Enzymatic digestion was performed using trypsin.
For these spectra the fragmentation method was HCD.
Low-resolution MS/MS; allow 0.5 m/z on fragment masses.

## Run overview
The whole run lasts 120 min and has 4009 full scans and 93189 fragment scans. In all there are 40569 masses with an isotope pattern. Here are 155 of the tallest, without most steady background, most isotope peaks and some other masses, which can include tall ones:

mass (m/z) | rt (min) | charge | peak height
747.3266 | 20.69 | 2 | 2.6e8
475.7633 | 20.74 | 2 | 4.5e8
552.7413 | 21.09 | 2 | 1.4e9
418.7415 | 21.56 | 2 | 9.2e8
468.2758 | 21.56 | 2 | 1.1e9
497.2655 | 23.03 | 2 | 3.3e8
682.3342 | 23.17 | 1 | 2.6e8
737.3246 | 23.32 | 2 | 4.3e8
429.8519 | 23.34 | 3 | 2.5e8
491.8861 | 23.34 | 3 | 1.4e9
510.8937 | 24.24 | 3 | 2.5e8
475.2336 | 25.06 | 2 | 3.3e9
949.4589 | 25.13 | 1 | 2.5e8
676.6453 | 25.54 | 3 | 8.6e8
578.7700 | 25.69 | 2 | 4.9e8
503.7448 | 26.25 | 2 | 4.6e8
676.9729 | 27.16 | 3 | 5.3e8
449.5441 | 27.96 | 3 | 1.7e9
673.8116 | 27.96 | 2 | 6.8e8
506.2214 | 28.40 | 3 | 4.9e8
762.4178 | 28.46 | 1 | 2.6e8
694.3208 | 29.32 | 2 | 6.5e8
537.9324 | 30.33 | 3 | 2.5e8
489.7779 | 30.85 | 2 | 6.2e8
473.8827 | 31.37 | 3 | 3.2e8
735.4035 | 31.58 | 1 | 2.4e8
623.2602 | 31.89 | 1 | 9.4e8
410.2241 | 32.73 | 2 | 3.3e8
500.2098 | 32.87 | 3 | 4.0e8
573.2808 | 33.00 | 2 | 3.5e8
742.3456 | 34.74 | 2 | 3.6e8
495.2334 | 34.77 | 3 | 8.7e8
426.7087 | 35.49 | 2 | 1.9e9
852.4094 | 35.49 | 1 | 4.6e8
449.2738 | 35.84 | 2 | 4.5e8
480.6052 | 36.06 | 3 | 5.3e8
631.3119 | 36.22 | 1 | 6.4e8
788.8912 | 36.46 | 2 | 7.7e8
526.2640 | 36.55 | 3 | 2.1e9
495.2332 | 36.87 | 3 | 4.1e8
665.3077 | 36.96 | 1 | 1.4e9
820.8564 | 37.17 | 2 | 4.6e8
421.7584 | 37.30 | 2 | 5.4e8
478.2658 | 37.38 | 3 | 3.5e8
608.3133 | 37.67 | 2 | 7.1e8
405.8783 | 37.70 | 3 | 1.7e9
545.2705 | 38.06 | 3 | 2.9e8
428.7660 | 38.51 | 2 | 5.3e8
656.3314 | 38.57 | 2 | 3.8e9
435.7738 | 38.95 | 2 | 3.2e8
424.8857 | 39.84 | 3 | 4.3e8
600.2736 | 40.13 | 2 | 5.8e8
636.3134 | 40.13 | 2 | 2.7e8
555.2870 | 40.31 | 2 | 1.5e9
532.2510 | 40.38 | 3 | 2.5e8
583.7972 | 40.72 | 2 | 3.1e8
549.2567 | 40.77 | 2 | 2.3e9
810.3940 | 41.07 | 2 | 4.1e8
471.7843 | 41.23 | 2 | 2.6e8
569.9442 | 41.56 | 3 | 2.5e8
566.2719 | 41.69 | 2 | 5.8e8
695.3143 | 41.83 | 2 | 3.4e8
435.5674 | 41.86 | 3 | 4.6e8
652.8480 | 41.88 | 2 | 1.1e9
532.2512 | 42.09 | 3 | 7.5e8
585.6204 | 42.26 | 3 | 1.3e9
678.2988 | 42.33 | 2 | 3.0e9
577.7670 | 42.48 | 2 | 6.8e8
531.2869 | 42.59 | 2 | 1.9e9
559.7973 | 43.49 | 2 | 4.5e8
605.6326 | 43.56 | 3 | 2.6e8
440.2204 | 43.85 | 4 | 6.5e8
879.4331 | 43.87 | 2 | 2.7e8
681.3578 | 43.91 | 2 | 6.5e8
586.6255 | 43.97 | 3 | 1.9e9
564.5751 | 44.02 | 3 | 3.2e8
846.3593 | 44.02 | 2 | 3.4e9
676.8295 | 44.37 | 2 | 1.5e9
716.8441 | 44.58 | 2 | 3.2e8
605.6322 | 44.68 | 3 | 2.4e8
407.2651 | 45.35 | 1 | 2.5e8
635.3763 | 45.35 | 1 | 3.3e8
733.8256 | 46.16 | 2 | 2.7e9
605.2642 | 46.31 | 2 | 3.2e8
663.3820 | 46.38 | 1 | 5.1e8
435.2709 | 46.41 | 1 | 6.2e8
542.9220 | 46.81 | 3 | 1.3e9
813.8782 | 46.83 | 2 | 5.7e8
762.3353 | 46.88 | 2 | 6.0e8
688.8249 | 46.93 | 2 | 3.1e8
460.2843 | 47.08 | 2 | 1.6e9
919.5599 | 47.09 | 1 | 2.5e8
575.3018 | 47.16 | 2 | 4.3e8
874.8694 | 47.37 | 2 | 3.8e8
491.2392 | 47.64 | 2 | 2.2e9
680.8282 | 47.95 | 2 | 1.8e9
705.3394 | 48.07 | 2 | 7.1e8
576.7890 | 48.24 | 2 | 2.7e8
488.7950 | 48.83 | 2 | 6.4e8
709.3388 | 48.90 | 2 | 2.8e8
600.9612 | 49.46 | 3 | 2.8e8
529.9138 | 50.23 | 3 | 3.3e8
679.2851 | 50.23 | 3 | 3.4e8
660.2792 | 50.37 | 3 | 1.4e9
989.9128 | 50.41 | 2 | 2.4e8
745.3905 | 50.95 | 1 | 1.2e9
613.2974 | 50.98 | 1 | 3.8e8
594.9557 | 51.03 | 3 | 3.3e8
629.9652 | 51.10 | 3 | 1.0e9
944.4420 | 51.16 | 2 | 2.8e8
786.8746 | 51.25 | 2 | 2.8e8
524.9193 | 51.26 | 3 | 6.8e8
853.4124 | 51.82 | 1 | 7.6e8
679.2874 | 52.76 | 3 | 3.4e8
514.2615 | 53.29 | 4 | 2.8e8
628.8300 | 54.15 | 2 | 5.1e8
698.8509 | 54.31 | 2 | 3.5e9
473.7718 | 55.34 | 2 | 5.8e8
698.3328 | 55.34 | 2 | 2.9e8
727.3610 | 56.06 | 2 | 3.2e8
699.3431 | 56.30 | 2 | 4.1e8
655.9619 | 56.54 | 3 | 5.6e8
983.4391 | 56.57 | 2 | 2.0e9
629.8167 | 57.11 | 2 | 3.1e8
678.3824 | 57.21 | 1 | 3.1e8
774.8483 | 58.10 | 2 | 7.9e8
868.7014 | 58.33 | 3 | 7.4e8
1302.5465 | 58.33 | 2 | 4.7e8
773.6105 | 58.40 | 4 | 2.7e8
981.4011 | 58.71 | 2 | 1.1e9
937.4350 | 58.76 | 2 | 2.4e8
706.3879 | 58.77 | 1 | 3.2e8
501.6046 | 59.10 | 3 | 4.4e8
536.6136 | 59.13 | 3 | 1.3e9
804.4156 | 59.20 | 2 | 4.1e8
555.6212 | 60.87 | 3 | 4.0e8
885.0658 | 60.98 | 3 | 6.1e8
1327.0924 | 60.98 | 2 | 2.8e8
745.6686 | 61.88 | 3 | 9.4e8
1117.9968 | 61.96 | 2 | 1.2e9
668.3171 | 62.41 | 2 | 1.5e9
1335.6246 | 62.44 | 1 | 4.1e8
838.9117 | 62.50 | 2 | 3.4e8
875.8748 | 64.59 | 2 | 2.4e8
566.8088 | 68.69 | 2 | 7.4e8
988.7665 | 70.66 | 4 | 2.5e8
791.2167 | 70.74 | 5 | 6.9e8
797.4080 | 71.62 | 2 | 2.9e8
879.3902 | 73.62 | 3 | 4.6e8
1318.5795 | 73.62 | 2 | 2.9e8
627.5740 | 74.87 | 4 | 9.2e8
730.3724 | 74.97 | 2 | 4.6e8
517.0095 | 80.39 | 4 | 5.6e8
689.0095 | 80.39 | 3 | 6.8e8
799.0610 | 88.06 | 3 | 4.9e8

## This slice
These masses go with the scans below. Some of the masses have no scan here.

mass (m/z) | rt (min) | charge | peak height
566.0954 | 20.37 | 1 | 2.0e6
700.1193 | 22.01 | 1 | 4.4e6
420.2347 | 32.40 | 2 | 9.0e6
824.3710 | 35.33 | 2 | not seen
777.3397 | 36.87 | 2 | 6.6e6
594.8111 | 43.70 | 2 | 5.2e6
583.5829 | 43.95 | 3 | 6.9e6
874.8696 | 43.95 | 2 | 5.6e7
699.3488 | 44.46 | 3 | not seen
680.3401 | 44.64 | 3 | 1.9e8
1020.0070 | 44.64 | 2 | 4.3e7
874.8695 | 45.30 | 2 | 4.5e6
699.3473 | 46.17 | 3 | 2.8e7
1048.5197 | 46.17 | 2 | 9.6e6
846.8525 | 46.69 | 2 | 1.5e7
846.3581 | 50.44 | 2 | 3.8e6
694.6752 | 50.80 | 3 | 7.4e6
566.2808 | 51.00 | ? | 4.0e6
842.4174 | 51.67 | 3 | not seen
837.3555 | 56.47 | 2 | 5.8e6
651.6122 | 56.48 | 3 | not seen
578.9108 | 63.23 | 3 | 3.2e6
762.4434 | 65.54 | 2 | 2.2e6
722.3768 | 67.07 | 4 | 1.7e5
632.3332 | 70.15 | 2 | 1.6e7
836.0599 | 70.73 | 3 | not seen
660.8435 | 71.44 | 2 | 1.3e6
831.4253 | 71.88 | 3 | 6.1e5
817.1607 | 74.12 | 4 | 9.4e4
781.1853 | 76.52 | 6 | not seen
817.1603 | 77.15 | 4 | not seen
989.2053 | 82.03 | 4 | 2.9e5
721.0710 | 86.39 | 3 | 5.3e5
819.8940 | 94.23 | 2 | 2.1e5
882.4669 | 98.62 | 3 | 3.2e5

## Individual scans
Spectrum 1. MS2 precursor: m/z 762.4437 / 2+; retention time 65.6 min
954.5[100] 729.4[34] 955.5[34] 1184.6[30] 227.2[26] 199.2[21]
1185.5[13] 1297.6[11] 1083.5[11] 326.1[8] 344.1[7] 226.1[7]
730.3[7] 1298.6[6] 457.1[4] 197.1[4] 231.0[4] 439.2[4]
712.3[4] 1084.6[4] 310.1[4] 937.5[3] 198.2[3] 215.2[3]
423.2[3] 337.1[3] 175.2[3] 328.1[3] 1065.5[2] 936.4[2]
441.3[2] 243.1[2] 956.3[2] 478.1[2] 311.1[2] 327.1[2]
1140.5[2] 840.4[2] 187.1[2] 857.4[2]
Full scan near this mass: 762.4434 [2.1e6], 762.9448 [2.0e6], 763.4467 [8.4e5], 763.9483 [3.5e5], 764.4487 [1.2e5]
Top hit: LLITEPQPGSLLSR
How sure: 99%
Alternatives: -
What each peak is: y(1) = 175.2 | a(2) = 199.2 | b(2) = 227.2 | b(4)-18 = 423.2 | b(4) = 441.3 | y(7)-17 = 712.3 | y(7) = 729.4 | y(7) isotope = 730.3 | y(8)-17 = 840.4 | y(9)-18 = 936.4 | y(9)-17 = 937.5 | y(9) = 954.5 | y(9) isotope = 955.5 | y(10)-18 = 1065.5 | y(10) = 1083.5 | y(10) isotope = 1084.6 | y(11) = 1184.6 | y(11) isotope = 1185.5 | y(12) = 1297.6 | y(12) isotope = 1298.6

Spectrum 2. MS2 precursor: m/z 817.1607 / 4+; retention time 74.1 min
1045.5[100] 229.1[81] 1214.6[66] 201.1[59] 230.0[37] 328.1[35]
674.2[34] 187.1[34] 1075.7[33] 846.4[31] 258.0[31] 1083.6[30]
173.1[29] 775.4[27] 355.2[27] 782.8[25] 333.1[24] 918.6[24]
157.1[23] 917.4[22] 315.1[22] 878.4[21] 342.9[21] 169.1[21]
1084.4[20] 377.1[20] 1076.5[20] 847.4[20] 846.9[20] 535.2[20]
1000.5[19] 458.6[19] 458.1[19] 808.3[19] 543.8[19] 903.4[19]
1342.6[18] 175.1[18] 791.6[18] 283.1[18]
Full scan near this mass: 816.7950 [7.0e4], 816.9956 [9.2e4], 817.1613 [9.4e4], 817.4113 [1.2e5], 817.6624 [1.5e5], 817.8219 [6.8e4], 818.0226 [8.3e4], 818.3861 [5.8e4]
Top hit: no reliable match

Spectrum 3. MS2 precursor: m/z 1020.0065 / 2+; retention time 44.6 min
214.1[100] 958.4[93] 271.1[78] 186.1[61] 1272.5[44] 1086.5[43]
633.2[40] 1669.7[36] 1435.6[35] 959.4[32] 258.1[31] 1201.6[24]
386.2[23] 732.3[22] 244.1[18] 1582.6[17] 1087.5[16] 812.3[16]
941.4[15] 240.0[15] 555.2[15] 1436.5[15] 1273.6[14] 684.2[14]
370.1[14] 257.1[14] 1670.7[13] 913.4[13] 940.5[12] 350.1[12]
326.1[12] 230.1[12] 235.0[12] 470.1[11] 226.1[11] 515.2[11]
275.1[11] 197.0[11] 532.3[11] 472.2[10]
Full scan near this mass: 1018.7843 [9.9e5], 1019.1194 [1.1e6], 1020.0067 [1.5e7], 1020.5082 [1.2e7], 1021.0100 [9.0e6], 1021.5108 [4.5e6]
Top hit: NVGVSFYADKPEVTQEQK
How sure: 99%
Alternatives: -
What each peak is: a(2) = 186.1 | b(2)-17 = 197.0 | b(2) = 214.1 | y(2)-18 = 257.1 | b(3) = 271.1 | y(2) = 275.1 | b(4) = 370.1 | y(3)-18 = 386.2 | y(4)-17 = 515.2 | y(4) = 532.3 | y(5) = 633.2 | y(6) = 732.3 | y(16)^2+ = 913.4 | y(8)-18 = 940.5 | y(8)-17 = 941.4 | y(8) = 958.4 | y(8) isotope = 959.4 | y(9) = 1086.5 | y(9) isotope = 1087.5 | y(10) = 1201.6 | y(11) = 1272.5 | y(11) isotope = 1273.6 | y(12) = 1435.6 | y(12) isotope = 1436.5 | y(13) = 1582.6 | y(14) = 1669.7 | y(14) isotope = 1670.7

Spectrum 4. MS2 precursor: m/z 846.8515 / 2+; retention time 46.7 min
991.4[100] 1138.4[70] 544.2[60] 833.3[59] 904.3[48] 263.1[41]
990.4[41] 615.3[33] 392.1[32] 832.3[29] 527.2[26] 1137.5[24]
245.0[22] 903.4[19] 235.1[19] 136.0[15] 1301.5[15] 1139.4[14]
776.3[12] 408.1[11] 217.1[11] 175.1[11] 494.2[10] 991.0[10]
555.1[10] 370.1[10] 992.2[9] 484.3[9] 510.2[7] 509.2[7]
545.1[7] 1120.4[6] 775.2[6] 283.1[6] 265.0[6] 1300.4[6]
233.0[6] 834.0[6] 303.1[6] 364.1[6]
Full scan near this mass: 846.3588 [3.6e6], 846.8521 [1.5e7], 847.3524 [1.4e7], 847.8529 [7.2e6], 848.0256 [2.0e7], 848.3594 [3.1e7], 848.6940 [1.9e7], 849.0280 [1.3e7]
Top hit: no reliable match

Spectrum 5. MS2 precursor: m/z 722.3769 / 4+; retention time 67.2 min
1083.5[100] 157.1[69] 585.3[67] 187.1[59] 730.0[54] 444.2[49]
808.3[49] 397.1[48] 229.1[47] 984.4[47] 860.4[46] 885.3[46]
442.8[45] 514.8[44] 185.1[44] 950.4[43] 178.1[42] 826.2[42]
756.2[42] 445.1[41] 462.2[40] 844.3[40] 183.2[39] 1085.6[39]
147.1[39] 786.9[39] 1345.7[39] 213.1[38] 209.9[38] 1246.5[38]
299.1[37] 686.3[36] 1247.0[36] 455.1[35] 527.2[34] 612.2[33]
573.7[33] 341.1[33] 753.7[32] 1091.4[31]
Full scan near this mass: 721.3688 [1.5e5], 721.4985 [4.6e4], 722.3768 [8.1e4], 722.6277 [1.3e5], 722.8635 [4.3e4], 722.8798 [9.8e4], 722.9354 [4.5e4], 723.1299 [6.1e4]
Top hit: AISNNEADAVTLDGGLVYEAGLKPNNLK
How sure: 90%
Alternatives: -
What each peak is: y(1) = 147.1 | a(2) = 157.1 | b(2) = 185.1 | y(5) = 585.3 | b(6)-17 = 612.2 | b(14)^2+ = 686.3 | y(13)^2+ or y(21)^3+ = 730.0 | y(22)^3+ = 753.7 | y(15)^2+ = 786.9 | y(16)^2+ = 844.3 | y(10) = 1083.5 | y(11) = 1246.5 | y(12) = 1345.7

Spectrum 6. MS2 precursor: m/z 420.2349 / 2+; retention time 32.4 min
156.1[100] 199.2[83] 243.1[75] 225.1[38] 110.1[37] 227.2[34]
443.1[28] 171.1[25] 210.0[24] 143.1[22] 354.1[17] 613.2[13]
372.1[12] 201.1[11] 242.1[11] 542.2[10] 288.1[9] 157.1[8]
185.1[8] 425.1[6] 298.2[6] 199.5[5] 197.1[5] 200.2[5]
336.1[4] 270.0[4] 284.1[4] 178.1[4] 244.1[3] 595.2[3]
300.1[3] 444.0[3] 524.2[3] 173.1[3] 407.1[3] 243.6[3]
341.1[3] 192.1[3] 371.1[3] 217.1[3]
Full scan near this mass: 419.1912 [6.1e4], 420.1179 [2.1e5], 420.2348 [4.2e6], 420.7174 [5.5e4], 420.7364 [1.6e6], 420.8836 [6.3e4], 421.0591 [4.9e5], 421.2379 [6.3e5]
Top hit: LLAVAESH
How sure: 99%
Alternatives: -
What each peak is: imm(H) = 110.1 | y(1) = 156.1 | a(2) = 199.2 | y(2)-18 = 225.1 | b(2) = 227.2 | y(2) = 243.1 | b(3) = 298.2 | y(3)-18 = 354.1 | y(3) = 372.1 | y(4)-18 = 425.1 | y(4) = 443.1 | y(4) isotope = 444.0 | y(5)-18 = 524.2 | y(5) = 542.2 | y(6)-18 = 595.2 | y(6) = 613.2

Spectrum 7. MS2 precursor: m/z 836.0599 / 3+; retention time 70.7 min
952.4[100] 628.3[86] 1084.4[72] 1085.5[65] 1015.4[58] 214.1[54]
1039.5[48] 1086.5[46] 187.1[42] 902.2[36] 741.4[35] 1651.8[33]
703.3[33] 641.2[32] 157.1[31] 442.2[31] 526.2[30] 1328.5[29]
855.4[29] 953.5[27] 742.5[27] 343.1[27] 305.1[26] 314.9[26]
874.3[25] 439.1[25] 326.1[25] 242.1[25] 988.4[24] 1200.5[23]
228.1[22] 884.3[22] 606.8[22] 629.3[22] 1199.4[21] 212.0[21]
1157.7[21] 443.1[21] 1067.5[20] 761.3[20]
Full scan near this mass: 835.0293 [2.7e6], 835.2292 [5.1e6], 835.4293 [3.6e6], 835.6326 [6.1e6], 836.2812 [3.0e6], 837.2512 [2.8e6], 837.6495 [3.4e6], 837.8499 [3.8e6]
Top hit: HFIQDTC[+57.0215]LYEC[+57.0215]SPNLGPWIR
How sure: 99%
Alternatives: -
What each peak is: y(1)-18 = 157.1 | y(5)^2+ = 314.9 | b(4) = 526.2 | y(5) = 628.3 | y(5) isotope = 629.3 | b(5) = 641.2 | y(6) = 741.4 | y(7) = 855.4 | b(7)-18 = 884.3 | b(7) = 902.2 | y(8) = 952.4 | y(8) isotope = 953.5 | b(8) = 1015.4 | y(9) = 1039.5 | b(19)-18^2+ = 1157.7 | y(10) = 1199.4 | y(11) = 1328.5

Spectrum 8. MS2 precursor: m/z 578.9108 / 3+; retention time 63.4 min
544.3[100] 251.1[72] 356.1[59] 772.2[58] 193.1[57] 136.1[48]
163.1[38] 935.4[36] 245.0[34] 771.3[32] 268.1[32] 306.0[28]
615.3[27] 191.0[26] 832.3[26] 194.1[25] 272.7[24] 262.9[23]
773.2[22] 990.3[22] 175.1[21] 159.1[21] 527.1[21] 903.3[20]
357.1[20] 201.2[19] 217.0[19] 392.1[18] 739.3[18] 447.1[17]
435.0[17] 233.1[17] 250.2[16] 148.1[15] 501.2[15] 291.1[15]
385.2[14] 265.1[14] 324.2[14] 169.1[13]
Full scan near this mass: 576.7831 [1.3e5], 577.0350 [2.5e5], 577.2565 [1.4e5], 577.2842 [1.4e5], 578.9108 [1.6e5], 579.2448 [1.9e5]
Top hit: [+43.0058]-FDEYFSAGC[+57.0215]APGSQR
How sure: 80%
Alternatives: -
What each peak is: imm(Y) = 136.1 | a(1) = 163.1 | y(1) = 175.1 | b(1) = 191.0 | y(5)^2+ = 272.7 | b(2) = 306.0 | b(3) = 435.0 | y(4) = 447.1 | y(5) = 544.3 | y(6) = 615.3 | y(8) or b(6) = 832.3 | b(7) = 903.3 | y(10) = 990.3

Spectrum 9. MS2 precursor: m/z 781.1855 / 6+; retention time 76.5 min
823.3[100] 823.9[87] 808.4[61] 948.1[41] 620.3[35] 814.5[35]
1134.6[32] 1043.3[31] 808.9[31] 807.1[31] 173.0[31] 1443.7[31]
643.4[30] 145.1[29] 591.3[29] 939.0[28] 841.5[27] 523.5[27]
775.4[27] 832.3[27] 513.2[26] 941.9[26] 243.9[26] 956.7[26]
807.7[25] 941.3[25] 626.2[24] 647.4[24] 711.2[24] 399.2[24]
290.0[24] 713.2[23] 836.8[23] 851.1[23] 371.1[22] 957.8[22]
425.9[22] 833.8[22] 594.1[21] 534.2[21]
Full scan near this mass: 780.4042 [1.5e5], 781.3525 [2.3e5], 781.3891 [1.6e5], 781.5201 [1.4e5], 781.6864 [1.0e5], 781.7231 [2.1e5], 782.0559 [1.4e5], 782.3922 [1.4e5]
Top hit: unknown

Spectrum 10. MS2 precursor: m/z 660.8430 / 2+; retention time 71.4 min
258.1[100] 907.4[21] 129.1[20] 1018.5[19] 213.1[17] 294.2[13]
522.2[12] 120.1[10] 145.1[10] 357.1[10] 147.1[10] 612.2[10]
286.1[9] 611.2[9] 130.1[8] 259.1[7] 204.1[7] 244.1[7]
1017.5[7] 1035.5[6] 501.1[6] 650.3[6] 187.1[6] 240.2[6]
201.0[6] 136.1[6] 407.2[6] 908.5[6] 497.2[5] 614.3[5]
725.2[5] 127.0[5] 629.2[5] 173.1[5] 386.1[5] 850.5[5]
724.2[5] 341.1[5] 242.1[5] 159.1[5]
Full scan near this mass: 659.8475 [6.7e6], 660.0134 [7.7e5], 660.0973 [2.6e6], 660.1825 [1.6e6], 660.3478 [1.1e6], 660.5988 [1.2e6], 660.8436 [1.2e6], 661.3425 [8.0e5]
Top hit: [+57.0215]-DIQGSLQDIFK
How sure: 65%
Alternatives: D[+57.0215]IQGSLQDIFK - 25%
Localization is not certain.
What each peak is for the first candidate: imm(F) = 120.1 | y(1)-18 = 129.1 | a(1) = 145.1 | y(1) = 147.1 | b(1) = 173.1 | a(2) = 258.1 | b(2) = 286.1 | y(2) = 294.2 | a(3) = 386.1 | y(3) = 407.2 | y(4) = 522.2 | y(5) = 650.3 | y(7) = 850.5 | y(8) = 907.4 | y(8) isotope = 908.5 | y(9)-18 = 1017.5 | y(9)-17 = 1018.5 | y(9) = 1035.5

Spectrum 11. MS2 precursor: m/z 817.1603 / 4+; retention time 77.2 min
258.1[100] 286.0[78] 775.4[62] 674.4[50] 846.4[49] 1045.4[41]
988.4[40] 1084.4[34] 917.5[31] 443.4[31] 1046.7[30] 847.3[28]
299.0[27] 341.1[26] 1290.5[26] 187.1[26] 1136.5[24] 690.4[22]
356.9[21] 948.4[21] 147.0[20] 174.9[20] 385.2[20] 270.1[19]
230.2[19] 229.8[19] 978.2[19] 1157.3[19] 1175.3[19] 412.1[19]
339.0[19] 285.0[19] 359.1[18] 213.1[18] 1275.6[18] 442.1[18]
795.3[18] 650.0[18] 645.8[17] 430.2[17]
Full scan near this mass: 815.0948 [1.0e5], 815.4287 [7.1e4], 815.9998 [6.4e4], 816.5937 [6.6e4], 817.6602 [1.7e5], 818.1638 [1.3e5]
Top hit: none found

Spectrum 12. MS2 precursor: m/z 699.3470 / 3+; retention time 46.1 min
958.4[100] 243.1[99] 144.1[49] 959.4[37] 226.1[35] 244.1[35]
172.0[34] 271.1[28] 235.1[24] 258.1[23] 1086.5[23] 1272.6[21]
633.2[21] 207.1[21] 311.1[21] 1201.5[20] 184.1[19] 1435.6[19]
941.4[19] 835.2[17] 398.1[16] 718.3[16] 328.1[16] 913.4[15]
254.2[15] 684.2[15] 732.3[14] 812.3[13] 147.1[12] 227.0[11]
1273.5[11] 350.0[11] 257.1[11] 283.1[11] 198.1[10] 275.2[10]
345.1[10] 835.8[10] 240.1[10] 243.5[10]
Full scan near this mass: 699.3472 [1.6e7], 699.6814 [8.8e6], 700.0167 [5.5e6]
Against scan 3, the neutral mass is about 57.02 Da heavier. The peaks in common include that scan's y(5), y(6), y(8), y(9), y(10), y(11), y(12) and y(16)^2+. Shifted by that mass: scan 3's b(2) to 271.1, b(3) to 328.1.
Top hit: [+57.0215]-NVGVSFYADKPEVTQEQK
How sure: 85%
Alternatives: -
What each peak is: a(1) = 144.1 | y(1) = 147.1 | b(1) = 172.0 | a(2) = 243.1 | y(2)-18 = 257.1 | y(2)-17 = 258.1 | b(2) = 271.1 | y(2) = 275.2 | b(3)-17 = 311.1 | b(3) = 328.1 | y(5) = 633.2 | y(12)^2+ = 718.3 | y(6) = 732.3 | y(14)^2+ = 835.2 | y(16)^2+ = 913.4 | y(8)-17 = 941.4 | y(8) = 958.4 | y(8) isotope = 959.4 | y(9) = 1086.5 | y(10) = 1201.5 | y(11) = 1272.6 | y(11) isotope = 1273.5 | y(12) = 1435.6

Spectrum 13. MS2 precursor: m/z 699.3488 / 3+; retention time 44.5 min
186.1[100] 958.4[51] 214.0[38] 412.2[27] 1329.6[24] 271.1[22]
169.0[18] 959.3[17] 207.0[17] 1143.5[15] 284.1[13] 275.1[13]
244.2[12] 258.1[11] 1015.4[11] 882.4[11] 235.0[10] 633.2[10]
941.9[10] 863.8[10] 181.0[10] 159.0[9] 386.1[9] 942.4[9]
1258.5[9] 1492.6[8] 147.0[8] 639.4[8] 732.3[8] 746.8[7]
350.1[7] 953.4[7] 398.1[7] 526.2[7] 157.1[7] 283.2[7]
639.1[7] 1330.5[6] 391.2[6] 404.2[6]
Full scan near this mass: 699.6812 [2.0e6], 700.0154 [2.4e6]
Same precursor as scan 12, but 2 min earlier. A modification may sit on another residue here, which would move the fragments between the two sites. The peaks in common include that scan's y(1), y(2), y(5) and y(8).
Top hit: NVGVSFYADK[+57.0215]PEVTQEQK
How sure: 55%
Alternatives: NVGVSFYADKPE[+57.0215]VTQEQK - 10%; NVGVSFYAD[+57.0215]KPEVTQEQK - 10%
Localization is not certain.
What each peak is for the first candidate: y(1) = 147.0 | a(2) = 186.1 | b(2) = 214.0 | y(2)-17 = 258.1 | b(3) = 271.1 | y(2) = 275.1 | y(3)-18 = 386.1 | y(3) = 404.2 | y(5) = 633.2 | y(12)^2+ = 746.8 | y(14)^2+ = 863.8 | y(16)^2+ = 941.9 | b(9) = 953.4 | y(8) = 958.4 | y(8) isotope = 959.3 | y(9) = 1143.5 | y(10) = 1258.5 | y(11) = 1329.6 | y(11) isotope = 1330.5 | y(12) = 1492.6

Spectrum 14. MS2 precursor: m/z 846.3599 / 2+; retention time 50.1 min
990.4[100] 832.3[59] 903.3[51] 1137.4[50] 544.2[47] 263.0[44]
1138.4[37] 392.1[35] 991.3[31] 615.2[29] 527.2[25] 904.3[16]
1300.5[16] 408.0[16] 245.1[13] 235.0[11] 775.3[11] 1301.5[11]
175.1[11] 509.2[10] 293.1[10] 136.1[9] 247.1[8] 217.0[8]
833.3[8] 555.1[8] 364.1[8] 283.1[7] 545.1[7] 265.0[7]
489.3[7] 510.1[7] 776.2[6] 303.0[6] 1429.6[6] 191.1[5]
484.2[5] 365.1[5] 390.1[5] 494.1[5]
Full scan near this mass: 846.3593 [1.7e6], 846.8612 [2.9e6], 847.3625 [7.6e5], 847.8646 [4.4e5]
Top hit: FDEYFSAGC[+57.0215]APGSQR
How sure: 99%
Alternatives: -
What each peak is: imm(Y) = 136.1 | y(1) = 175.1 | a(2) = 235.0 | b(2)-18 = 245.1 | b(2) = 263.0 | y(2) = 303.0 | a(3) = 364.1 | y(3) = 390.1 | b(3) = 392.1 | a(4) or y(5)-17 = 527.2 | y(5) = 544.2 | y(5) isotope = 545.1 | b(4) = 555.1 | y(6) = 615.2 | y(7) = 775.3 | y(7) isotope = 776.2 | y(8) = 832.3 | y(8) isotope = 833.3 | y(9) = 903.3 | y(9) isotope = 904.3 | y(10) = 990.4 | y(10) isotope = 991.3 | y(11) = 1137.4 | y(11) isotope = 1138.4 | y(12) = 1300.5 | y(12) isotope = 1301.5 | y(13) = 1429.6

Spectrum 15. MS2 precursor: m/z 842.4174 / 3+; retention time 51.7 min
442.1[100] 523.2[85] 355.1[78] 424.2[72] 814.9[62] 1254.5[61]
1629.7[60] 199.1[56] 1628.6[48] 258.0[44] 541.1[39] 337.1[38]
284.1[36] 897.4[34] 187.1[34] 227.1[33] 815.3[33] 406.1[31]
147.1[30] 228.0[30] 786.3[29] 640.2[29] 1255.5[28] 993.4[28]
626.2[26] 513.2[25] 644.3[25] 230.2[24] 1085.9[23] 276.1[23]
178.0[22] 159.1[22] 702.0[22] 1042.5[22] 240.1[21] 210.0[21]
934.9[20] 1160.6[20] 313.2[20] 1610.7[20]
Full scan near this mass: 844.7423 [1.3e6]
Top hit: DAAVSPDLGAGGDAPAPAPAPAHTRDK
How sure: 90%
Alternatives: -
What each peak is: y(1) = 147.1 | a(2) = 159.1 | b(2) = 187.1 | y(3)^2+ = 210.0 | a(3) = 230.2 | b(3)-18 = 240.1 | b(3) = 258.0 | a(6) = 513.2 | b(6)-18 = 523.2 | b(6) = 541.1 | y(16)^2+ = 786.3 | y(17)^2+ = 814.9 | b(10) = 897.4 | b(12)-18 or y(21)^2+ = 993.4 | y(11) = 1160.6 | y(17)-18 = 1610.7 | y(17) = 1628.6 | y(17) isotope = 1629.7

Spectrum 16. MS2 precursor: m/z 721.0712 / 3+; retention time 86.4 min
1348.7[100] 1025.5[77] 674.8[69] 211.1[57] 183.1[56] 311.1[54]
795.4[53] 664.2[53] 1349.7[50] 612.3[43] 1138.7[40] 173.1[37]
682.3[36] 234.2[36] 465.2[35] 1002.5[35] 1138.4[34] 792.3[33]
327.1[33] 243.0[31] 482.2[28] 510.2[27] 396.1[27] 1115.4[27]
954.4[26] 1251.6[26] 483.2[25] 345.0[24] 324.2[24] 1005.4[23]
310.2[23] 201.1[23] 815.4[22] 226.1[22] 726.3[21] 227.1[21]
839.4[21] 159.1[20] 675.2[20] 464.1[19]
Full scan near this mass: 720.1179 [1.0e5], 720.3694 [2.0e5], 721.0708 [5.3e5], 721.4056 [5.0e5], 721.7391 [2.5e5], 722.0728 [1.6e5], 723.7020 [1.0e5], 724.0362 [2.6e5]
Top hit: QGGLGSISIPLLADLNHQISK
How sure: 99%
Alternatives: -
What each peak is: b(3)-17 = 226.1 | y(2) = 234.2 | b(3) = 243.0 | b(5)-17 = 396.1 | b(6)-18 = 482.2 | y(5) = 612.3 | y(12)^2+ = 674.8 | b(8)-18 = 682.3 | y(6) = 726.3 | b(9)-18 = 795.4 | y(7) = 839.4 | y(8) = 954.4 | y(9) = 1025.5 | y(10) = 1138.7 | y(11) = 1251.6 | y(12) = 1348.7 | y(12) isotope = 1349.7

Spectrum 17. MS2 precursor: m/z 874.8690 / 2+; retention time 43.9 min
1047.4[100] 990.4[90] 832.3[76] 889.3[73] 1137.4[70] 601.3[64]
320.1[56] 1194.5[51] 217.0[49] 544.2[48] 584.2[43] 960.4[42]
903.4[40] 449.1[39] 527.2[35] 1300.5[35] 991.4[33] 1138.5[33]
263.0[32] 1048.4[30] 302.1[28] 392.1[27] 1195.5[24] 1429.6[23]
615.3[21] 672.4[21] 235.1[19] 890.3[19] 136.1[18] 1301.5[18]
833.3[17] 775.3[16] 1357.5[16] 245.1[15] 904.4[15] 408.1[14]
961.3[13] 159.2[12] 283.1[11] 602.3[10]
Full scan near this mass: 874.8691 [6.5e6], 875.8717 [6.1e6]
Top hit: [+57.0215]-FDEYFSAGC[+57.0215]APGSQR
How sure: 40%
Alternatives: FD[+57.0215]EYFSAGC[+57.0215]APGSQR - 25%; FDE[+57.0215]YFSAGC[+57.0215]APGSQR - 5%
Localization is not certain.
What each peak is for the first candidate: imm(Y) = 136.1 | b(2)-18 = 302.1 | b(2) = 320.1 | b(3) = 449.1 | y(5)-17 = 527.2 | y(5) = 544.2 | y(6) = 615.3 | y(7) = 775.3 | y(8) = 832.3 | y(8) isotope = 833.3 | y(9) = 903.4 | y(9) isotope = 904.4 | y(10) = 990.4 | y(10) isotope = 991.4 | y(11) = 1137.4 | y(11) isotope = 1138.5 | y(12) = 1300.5 | y(12) isotope = 1301.5 | y(13) = 1429.6

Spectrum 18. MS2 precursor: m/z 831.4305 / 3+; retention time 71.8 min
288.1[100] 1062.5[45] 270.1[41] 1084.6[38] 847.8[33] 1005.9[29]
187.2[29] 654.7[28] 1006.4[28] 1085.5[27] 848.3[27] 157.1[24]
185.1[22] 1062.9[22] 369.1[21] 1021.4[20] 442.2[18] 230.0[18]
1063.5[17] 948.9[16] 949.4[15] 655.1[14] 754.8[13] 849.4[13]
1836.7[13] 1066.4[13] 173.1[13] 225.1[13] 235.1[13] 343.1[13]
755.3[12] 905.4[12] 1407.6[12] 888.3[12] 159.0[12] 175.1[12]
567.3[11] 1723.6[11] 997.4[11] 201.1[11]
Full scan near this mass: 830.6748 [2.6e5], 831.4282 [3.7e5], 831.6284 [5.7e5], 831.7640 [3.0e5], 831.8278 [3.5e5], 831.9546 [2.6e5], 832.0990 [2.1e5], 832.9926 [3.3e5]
Top hit: VGIVLNSDWAEPLSPERPEDLR
How sure: 99%
Alternatives: -
What each peak is: b(2) = 157.1 | imm(W) = 159.0 | y(1) = 175.1 | b(4)^2+ = 185.1 | b(3) = 270.1 | y(2) = 288.1 | b(4) = 369.1 | y(11)^2+ = 654.7 | y(13)^2+ = 754.8 | y(14)^2+ = 847.8 | y(15)^2+ = 905.4 | y(16)^2+ = 948.9 | y(17)-17^2+ or y(17)-18^2+ = 997.4 | y(17)^2+ = 1005.9 | y(18)^2+ = 1062.5

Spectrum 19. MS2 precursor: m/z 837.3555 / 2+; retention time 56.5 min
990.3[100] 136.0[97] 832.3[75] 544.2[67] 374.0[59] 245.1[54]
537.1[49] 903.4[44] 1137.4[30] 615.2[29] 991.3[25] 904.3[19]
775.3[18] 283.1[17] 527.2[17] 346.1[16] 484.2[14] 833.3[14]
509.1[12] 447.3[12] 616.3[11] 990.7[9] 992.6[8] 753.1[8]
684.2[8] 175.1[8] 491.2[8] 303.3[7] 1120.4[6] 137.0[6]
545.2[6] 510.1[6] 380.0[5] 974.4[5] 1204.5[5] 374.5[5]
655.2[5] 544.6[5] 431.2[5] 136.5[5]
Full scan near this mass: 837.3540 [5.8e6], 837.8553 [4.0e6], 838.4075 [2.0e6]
Against scan 14, this peptide measures about 18.01 Da lighter. The peaks in common include scan 14's y(2), y(5), y(6), y(7), y(8), y(9), y(10) and y(11). Shifted by that mass: that scan's b(2) to 245.1, b(3) to 374.0, b(4) to 537.1.
Top hit: FD[-18.0106]EYFSAGC[+57.0215]APGSQR
How sure: 85%
Alternatives: -
What each peak is: imm(Y) = 136.0 | y(1) = 175.1 | b(2) = 245.1 | y(2) = 303.3 | a(3) = 346.1 | b(3) = 374.0 | y(4) = 447.3 | a(4) = 509.1 | y(5)-17 = 527.2 | b(4) = 537.1 | y(5) = 544.2 | y(6) = 615.2 | y(6) isotope = 616.3 | b(5) = 684.2 | b(6)-18 = 753.1 | y(7) = 775.3 | y(8) = 832.3 | y(8) isotope = 833.3 | y(9) = 903.4 | y(9) isotope = 904.3 | y(10) = 990.3 | y(11)-17 = 1120.4 | y(11) = 1137.4

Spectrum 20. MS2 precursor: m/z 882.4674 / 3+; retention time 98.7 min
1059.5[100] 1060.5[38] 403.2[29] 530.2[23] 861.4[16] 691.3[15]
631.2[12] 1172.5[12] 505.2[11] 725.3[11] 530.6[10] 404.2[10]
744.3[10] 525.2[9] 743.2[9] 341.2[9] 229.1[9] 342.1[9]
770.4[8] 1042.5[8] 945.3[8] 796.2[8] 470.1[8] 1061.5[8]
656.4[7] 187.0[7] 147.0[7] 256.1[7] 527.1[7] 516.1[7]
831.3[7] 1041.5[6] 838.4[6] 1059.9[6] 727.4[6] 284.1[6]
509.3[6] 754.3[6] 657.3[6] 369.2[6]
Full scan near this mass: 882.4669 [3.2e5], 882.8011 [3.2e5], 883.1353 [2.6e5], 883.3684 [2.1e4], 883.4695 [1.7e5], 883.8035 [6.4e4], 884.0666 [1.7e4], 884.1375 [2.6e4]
Top hit: [+43.0058]-LDMLDLSNNLLTTVPTGLWTSLGK
How sure: 80%
Alternatives: -
What each peak is: y(1) = 147.0 | y(2)-17 = 187.0 | b(3) = 403.2 | y(4) = 404.2 | y(5) = 505.2 | b(4) = 516.1 | y(10)^2+ or b(9)^2+ = 530.2 | b(5) = 631.2 | y(6) = 691.3 | b(6) = 744.3 | b(7) = 831.3 | y(8) = 861.4 | b(8) = 945.3 | y(10)-18 = 1041.5 | y(10)-17 = 1042.5 | y(10) = 1059.5 | b(10) = 1172.5

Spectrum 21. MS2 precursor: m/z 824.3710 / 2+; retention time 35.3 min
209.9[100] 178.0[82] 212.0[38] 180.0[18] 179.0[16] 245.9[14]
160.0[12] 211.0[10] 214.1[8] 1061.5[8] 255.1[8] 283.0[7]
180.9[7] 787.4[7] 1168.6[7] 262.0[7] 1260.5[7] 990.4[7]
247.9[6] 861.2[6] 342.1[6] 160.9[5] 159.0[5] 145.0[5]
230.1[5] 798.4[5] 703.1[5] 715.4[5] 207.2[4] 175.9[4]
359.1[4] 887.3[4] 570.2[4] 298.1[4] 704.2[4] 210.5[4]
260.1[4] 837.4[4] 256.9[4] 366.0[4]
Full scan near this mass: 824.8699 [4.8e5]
Top hit: GDGASGAAAEEDEELVK
How sure: 90%
Alternatives: -
What each peak is: a(2) = 145.0 | b(3)-18 = 212.0 | b(3) = 230.1 | y(2) = 245.9 | b(4)-18 = 283.0 | y(3)-17 = 342.1 | y(3) = 359.1 | y(7) = 861.2 | y(8) = 990.4 | y(9) = 1061.5 | y(12) = 1260.5

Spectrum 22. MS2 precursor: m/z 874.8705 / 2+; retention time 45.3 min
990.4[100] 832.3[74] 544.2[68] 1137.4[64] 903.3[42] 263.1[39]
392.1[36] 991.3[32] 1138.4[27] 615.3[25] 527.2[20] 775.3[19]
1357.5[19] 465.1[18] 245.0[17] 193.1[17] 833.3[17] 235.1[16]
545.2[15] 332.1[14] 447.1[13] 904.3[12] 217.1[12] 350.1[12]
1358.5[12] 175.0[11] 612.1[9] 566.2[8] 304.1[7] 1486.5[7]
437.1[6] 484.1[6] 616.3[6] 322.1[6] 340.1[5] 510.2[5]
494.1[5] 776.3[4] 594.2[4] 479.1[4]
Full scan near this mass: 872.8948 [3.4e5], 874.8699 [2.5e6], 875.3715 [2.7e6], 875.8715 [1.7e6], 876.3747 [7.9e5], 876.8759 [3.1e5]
Top hit: no confident match

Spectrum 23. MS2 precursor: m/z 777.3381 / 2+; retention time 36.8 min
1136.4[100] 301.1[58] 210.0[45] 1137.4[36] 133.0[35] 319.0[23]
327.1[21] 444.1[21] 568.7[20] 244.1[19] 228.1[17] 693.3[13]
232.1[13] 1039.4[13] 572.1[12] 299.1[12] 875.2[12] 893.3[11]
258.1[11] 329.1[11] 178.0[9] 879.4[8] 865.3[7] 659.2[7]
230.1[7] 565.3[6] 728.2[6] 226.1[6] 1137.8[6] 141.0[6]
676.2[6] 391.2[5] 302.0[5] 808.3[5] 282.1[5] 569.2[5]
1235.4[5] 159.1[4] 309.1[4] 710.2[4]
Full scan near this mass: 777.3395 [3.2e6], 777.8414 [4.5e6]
Top hit: ASC[+57.0215]VPC[+57.0215]ADQSSFPK
How sure: 99%
Alternatives: -
What each peak is: b(2)-18 = 141.0 | b(2) = 159.1 | y(2)-18 = 226.1 | y(2) = 244.1 | b(3)-18 = 301.1 | b(3) = 319.0 | y(3) = 391.2 | y(5) = 565.3 | y(10)^2+ = 568.7 | y(6)-17 = 676.2 | y(6) = 693.3 | b(7)-18 = 728.2 | y(7) = 808.3 | y(8) = 879.4 | y(9) = 1039.4 | y(10) = 1136.4 | y(10) isotope = 1137.4 | y(11) = 1235.4

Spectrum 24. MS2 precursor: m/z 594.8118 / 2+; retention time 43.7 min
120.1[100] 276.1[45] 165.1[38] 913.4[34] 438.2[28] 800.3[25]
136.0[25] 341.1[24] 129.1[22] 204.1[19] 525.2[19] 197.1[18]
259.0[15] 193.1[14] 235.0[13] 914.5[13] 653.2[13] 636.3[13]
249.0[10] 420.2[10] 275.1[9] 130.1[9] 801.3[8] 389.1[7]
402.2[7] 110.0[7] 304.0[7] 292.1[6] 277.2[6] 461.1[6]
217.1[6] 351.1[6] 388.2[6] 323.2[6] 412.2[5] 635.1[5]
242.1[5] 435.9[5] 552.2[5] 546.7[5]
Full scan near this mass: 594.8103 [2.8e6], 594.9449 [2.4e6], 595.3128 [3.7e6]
Top hit: FQLFQSPHGK
How sure: 99%
Alternatives: -
What each peak is: imm(H) = 110.0 | y(1)-18 = 129.1 | y(2) = 204.1 | b(2)-17 = 259.0 | b(2) = 276.1 | y(3)-18 = 323.2 | y(3) = 341.1 | b(3) = 389.1 | y(4)-18 = 420.2 | y(4) = 438.2 | y(5) = 525.2 | y(6)-17 or a(5) = 636.3 | y(6) = 653.2 | y(7) = 800.3 | y(7) isotope = 801.3 | y(8) = 913.4 | y(8) isotope = 914.5

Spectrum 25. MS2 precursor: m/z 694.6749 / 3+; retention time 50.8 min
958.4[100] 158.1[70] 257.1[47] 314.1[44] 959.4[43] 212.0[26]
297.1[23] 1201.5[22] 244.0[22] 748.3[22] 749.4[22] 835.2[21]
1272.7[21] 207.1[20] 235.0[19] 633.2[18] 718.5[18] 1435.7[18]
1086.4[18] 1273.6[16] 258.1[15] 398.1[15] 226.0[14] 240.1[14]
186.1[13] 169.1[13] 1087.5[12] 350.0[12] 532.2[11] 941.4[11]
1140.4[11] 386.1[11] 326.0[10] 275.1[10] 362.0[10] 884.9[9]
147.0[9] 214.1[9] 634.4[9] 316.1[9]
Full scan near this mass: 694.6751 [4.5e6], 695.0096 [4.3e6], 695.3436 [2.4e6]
Relative to scan 12, this peptide measures about 14.02 Da lighter. Shared peaks include that scan's y(5), y(8), y(9), y(10), y(11), y(12), y(12)^2+ and y(14)^2+. Moved by the same mass: scan 12's b(1) to 158.1, b(2) to 257.1, b(3) to 314.1.
Top hit: [+43.0058]-NVGVSFYADKPEVTQEQK
How sure: 85%
Alternatives: -
What each peak is: y(1) = 147.0 | b(1) = 158.1 | b(4)^2+ = 207.1 | b(2)-17 = 240.1 | b(2) = 257.1 | y(2) = 275.1 | b(3)-17 = 297.1 | b(3) = 314.1 | y(3)-18 = 386.1 | y(4) = 532.2 | y(5) = 633.2 | y(12)^2+ = 718.5 | y(14)^2+ = 835.2 | y(15)^2+ = 884.9 | y(8)-17 = 941.4 | y(8) = 958.4 | y(8) isotope = 959.4 | y(9) = 1086.4 | y(9) isotope = 1087.5 | y(10) = 1201.5 | y(11) = 1272.7 | y(11) isotope = 1273.6 | y(12) = 1435.7

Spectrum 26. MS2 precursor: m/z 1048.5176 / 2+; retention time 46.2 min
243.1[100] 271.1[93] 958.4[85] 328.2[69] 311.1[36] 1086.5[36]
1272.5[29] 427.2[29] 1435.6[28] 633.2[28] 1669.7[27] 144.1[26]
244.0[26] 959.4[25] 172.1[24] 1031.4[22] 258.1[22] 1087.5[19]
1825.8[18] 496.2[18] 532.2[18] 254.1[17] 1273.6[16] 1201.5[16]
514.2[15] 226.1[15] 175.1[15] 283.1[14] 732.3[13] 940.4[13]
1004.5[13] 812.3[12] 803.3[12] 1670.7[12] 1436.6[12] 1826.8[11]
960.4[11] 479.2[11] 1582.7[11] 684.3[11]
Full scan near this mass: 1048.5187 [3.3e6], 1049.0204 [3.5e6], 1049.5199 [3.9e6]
The same neutral mass as scan 12, in a different charge state and at about the same time. Shared peaks include scan 12's b(3), y(5), y(6), y(8), y(9), y(10), y(11) and y(12).
Top hit: [+57.0215]-NVGVSFYADKPEVTQEQK
How sure: 85%
Alternatives: -
What each peak is: a(1) = 144.1 | b(1) = 172.1 | a(2) = 243.1 | b(2)-17 = 254.1 | y(2)-17 = 258.1 | b(2) = 271.1 | b(3)-17 = 311.1 | b(3) = 328.2 | b(4) = 427.2 | b(5)-18 = 496.2 | b(5) = 514.2 | y(4) = 532.2 | y(5) = 633.2 | y(6) = 732.3 | y(8)-18 = 940.4 | y(8) = 958.4 | y(8) isotope = 959.4 | y(9) = 1086.5 | y(9) isotope = 1087.5 | y(10) = 1201.5 | y(11) = 1272.5 | y(11) isotope = 1273.6 | y(12) = 1435.6 | y(12) isotope = 1436.6 | y(13) = 1582.7 | y(14) = 1669.7 | y(14) isotope = 1670.7 | y(16) = 1825.8 | y(16) isotope = 1826.8

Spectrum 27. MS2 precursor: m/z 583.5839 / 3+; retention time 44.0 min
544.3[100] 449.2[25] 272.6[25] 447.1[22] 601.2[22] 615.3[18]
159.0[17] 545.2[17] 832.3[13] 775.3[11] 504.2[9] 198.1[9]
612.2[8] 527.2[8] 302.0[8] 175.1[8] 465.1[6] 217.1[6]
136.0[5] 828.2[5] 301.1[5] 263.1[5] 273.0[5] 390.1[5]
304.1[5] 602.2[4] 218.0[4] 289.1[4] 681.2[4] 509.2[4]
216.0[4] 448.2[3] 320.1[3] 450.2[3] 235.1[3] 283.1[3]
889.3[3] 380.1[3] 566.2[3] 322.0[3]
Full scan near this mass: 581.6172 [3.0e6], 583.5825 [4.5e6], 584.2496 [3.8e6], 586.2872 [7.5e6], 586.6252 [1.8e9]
Against scan 14, this peptide measures about 57.02 Da heavier. The peaks in common include that scan's y(1), y(3), y(5), y(6), y(7) and y(8). Moved by the same mass: scan 14's b(2) to 320.1, b(3) to 449.2, b(4) to 612.2.
Top hit: [+57.0215]-FDEYFSAGC[+57.0215]APGSQR
How sure: 55%
Alternatives: FD[+57.0215]EYFSAGC[+57.0215]APGSQR - 10%; FDE[+57.0215]YFSAGC[+57.0215]APGSQR - 5%
Localization is not certain.
What each peak is for the first candidate: imm(Y) = 136.0 | y(1) = 175.1 | y(5)^2+ = 272.6 | b(2)-18 = 302.0 | b(2) = 320.1 | y(3) = 390.1 | y(4) = 447.1 | y(4) isotope = 448.2 | b(3) = 449.2 | y(5)-17 = 527.2 | y(5) = 544.3 | y(5) isotope = 545.2 | b(4) = 612.2 | y(6) = 615.3 | y(7) = 775.3 | b(6)-18 = 828.2 | y(8) = 832.3

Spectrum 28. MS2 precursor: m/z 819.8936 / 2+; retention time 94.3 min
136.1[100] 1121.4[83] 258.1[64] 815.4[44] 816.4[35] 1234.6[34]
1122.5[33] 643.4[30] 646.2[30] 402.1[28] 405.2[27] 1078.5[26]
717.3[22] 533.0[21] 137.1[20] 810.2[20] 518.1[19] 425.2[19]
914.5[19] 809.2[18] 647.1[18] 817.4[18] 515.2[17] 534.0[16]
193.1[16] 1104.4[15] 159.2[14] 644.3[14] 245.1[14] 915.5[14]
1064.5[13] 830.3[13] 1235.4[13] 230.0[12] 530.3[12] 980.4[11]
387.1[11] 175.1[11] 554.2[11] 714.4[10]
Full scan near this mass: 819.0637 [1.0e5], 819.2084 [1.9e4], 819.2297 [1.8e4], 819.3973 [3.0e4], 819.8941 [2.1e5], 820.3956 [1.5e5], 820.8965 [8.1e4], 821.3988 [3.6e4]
Top hit: [+43.0058]-DVFLGSFLYEYSR
How sure: 85%
Alternatives: -
What each peak is: imm(Y) = 136.1 | b(1) = 159.2 | y(1) = 175.1 | a(2) = 230.0 | y(2)-17 = 245.1 | b(2) = 258.1 | b(3)-18 = 387.1 | b(3) = 405.2 | y(3) = 425.2 | b(4) = 518.1 | y(8)^2+ = 533.0 | y(4) = 554.2 | y(5) = 717.3 | b(7) = 809.2 | y(6) = 830.3 | y(8) = 1064.5 | y(9)-17 = 1104.4 | y(9) = 1121.4 | y(9) isotope = 1122.5 | y(10) = 1234.6 | y(10) isotope = 1235.4

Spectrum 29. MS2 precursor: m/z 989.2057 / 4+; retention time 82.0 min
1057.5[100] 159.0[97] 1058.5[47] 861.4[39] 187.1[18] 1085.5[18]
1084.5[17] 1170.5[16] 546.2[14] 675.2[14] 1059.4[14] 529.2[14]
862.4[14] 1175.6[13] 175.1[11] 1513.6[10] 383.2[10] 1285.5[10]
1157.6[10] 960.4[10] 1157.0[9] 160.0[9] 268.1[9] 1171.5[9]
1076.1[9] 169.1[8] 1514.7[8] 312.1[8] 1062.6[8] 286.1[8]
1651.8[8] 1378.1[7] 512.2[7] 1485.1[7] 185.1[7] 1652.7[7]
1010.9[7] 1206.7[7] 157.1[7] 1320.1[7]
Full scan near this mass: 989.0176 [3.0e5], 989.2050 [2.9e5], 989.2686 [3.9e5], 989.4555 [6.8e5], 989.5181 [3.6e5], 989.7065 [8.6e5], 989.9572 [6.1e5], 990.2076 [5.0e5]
Top hit: GAWPSTLLSVQHVIDC[+57.0215]GDAGSC[+57.0215]EGGNDLPVWEYAHR
How sure: 90%
Alternatives: -
What each peak is: imm(W) = 159.0 | y(1) = 175.1 | y(2) = 312.1 | y(3) = 383.2 | y(4)-17 or y(8)^2+ = 529.2 | y(4) = 546.2 | y(5) = 675.2 | y(6) = 861.4 | y(6) isotope = 862.4 | y(7) = 960.4 | y(8) = 1057.5 | y(8) isotope = 1058.5 | b(22)^2+ = 1157.0 | y(9) = 1170.5 | y(9) isotope = 1171.5 | y(21)^2+ = 1175.6 | y(10) = 1285.5 | y(13) = 1513.6 | y(13) isotope = 1514.7

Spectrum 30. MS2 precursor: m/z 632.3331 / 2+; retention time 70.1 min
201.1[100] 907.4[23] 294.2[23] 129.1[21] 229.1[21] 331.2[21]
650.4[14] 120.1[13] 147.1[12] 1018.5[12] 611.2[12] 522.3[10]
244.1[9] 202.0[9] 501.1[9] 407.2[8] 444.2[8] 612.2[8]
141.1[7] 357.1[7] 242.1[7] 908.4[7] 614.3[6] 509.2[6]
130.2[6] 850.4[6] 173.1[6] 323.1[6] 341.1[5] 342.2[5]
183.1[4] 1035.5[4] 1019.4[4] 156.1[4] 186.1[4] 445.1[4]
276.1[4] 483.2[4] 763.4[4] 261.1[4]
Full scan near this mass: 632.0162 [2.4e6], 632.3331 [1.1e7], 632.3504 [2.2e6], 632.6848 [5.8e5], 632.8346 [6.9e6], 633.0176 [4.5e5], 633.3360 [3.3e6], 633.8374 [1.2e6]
Top hit: DIQGSLQDIFK
How sure: 99%
Alternatives: -
What each peak is: imm(F) = 120.1 | y(1)-18 = 129.1 | y(1) = 147.1 | a(2) = 201.1 | b(2) = 229.1 | y(2)-18 = 276.1 | y(2) = 294.2 | b(3) = 357.1 | y(3) = 407.2 | b(5)-18 = 483.2 | b(5) = 501.1 | y(4) = 522.3 | b(6) = 614.3 | y(5) = 650.4 | y(6) = 763.4 | y(7) = 850.4 | y(8) = 907.4 | y(8) isotope = 908.4 | y(9)-17 = 1018.5 | y(9)-17 isotope = 1019.4 | y(9) = 1035.5

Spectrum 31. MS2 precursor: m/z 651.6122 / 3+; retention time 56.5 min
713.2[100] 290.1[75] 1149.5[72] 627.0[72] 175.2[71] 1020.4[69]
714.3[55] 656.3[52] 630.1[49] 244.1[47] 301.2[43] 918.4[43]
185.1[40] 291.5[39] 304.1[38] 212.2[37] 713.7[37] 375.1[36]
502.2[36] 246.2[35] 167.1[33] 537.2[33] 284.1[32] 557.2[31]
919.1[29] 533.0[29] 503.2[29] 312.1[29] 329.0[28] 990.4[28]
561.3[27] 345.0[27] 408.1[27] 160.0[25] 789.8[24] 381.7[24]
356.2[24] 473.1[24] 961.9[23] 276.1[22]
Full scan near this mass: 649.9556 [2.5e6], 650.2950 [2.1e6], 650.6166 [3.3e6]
Top hit: C[+39.9949]C[+57.0215]AADDKEGC[+57.0215]FLLEGPK
How sure: 90%
Alternatives: -
What each peak is: y(2) = 244.1 | a(2) = 276.1 | y(3) = 301.2 | b(2) = 304.1 | y(6)^2+ = 329.0 | b(3) = 375.1 | b(5) = 561.3 | y(6) = 656.3 | y(14)^2+ = 789.8 | b(9) = 990.4 | y(9) = 1020.4 | y(10) = 1149.5

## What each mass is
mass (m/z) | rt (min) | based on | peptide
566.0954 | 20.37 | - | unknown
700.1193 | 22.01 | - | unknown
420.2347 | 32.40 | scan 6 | LLAVAESH
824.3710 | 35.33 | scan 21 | GDGASGAAAEEDEELVK
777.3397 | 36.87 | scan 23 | ASC[+57.0215]VPC[+57.0215]ADQSSFPK
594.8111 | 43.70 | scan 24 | FQLFQSPHGK
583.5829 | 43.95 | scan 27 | [+57.0215]-FDEYFSAGC[+57.0215]APGSQR (uncertain)
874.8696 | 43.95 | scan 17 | [+57.0215]-FDEYFSAGC[+57.0215]APGSQR (only a guess)
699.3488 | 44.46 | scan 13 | NVGVSFYADK[+57.0215]PEVTQEQK (uncertain)
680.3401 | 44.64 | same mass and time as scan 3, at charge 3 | NVGVSFYADKPEVTQEQK
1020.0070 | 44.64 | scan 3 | NVGVSFYADKPEVTQEQK
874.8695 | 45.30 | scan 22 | unknown
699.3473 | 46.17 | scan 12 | [+57.0215]-NVGVSFYADKPEVTQEQK
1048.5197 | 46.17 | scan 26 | [+57.0215]-NVGVSFYADKPEVTQEQK
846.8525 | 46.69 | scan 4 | unknown
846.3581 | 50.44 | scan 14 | FDEYFSAGC[+57.0215]APGSQR
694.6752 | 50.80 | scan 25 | [+43.0058]-NVGVSFYADKPEVTQEQK
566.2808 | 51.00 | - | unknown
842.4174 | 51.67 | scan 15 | DAAVSPDLGAGGDAPAPAPAPAHTRDK
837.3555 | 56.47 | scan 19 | FD[-18.0106]EYFSAGC[+57.0215]APGSQR
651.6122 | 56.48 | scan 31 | C[+39.9949]C[+57.0215]AADDKEGC[+57.0215]FLLEGPK
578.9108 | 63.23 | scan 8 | [+43.0058]-FDEYFSAGC[+57.0215]APGSQR (uncertain)
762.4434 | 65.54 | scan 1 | LLITEPQPGSLLSR
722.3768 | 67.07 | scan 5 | AISNNEADAVTLDGGLVYEAGLKPNNLK
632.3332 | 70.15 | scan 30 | DIQGSLQDIFK
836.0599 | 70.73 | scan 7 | HFIQDTC[+57.0215]LYEC[+57.0215]SPNLGPWIR
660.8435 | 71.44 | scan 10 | [+57.0215]-DIQGSLQDIFK (site uncertain)
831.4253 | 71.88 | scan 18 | VGIVLNSDWAEPLSPERPEDLR
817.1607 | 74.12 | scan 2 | unknown
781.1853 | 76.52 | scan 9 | unknown
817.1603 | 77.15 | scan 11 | unknown
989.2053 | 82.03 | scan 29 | GAWPSTLLSVQHVIDC[+57.0215]GDAGSC[+57.0215]EGGNDLPVWEYAHR
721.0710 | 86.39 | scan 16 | QGGLGSISIPLLADLNHQISK
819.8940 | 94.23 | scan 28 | [+43.0058]-DVFLGSFLYEYSR
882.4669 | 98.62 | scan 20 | [+43.0058]-LDMLDLSNNLLTTVPTGLWTSLGK (uncertain)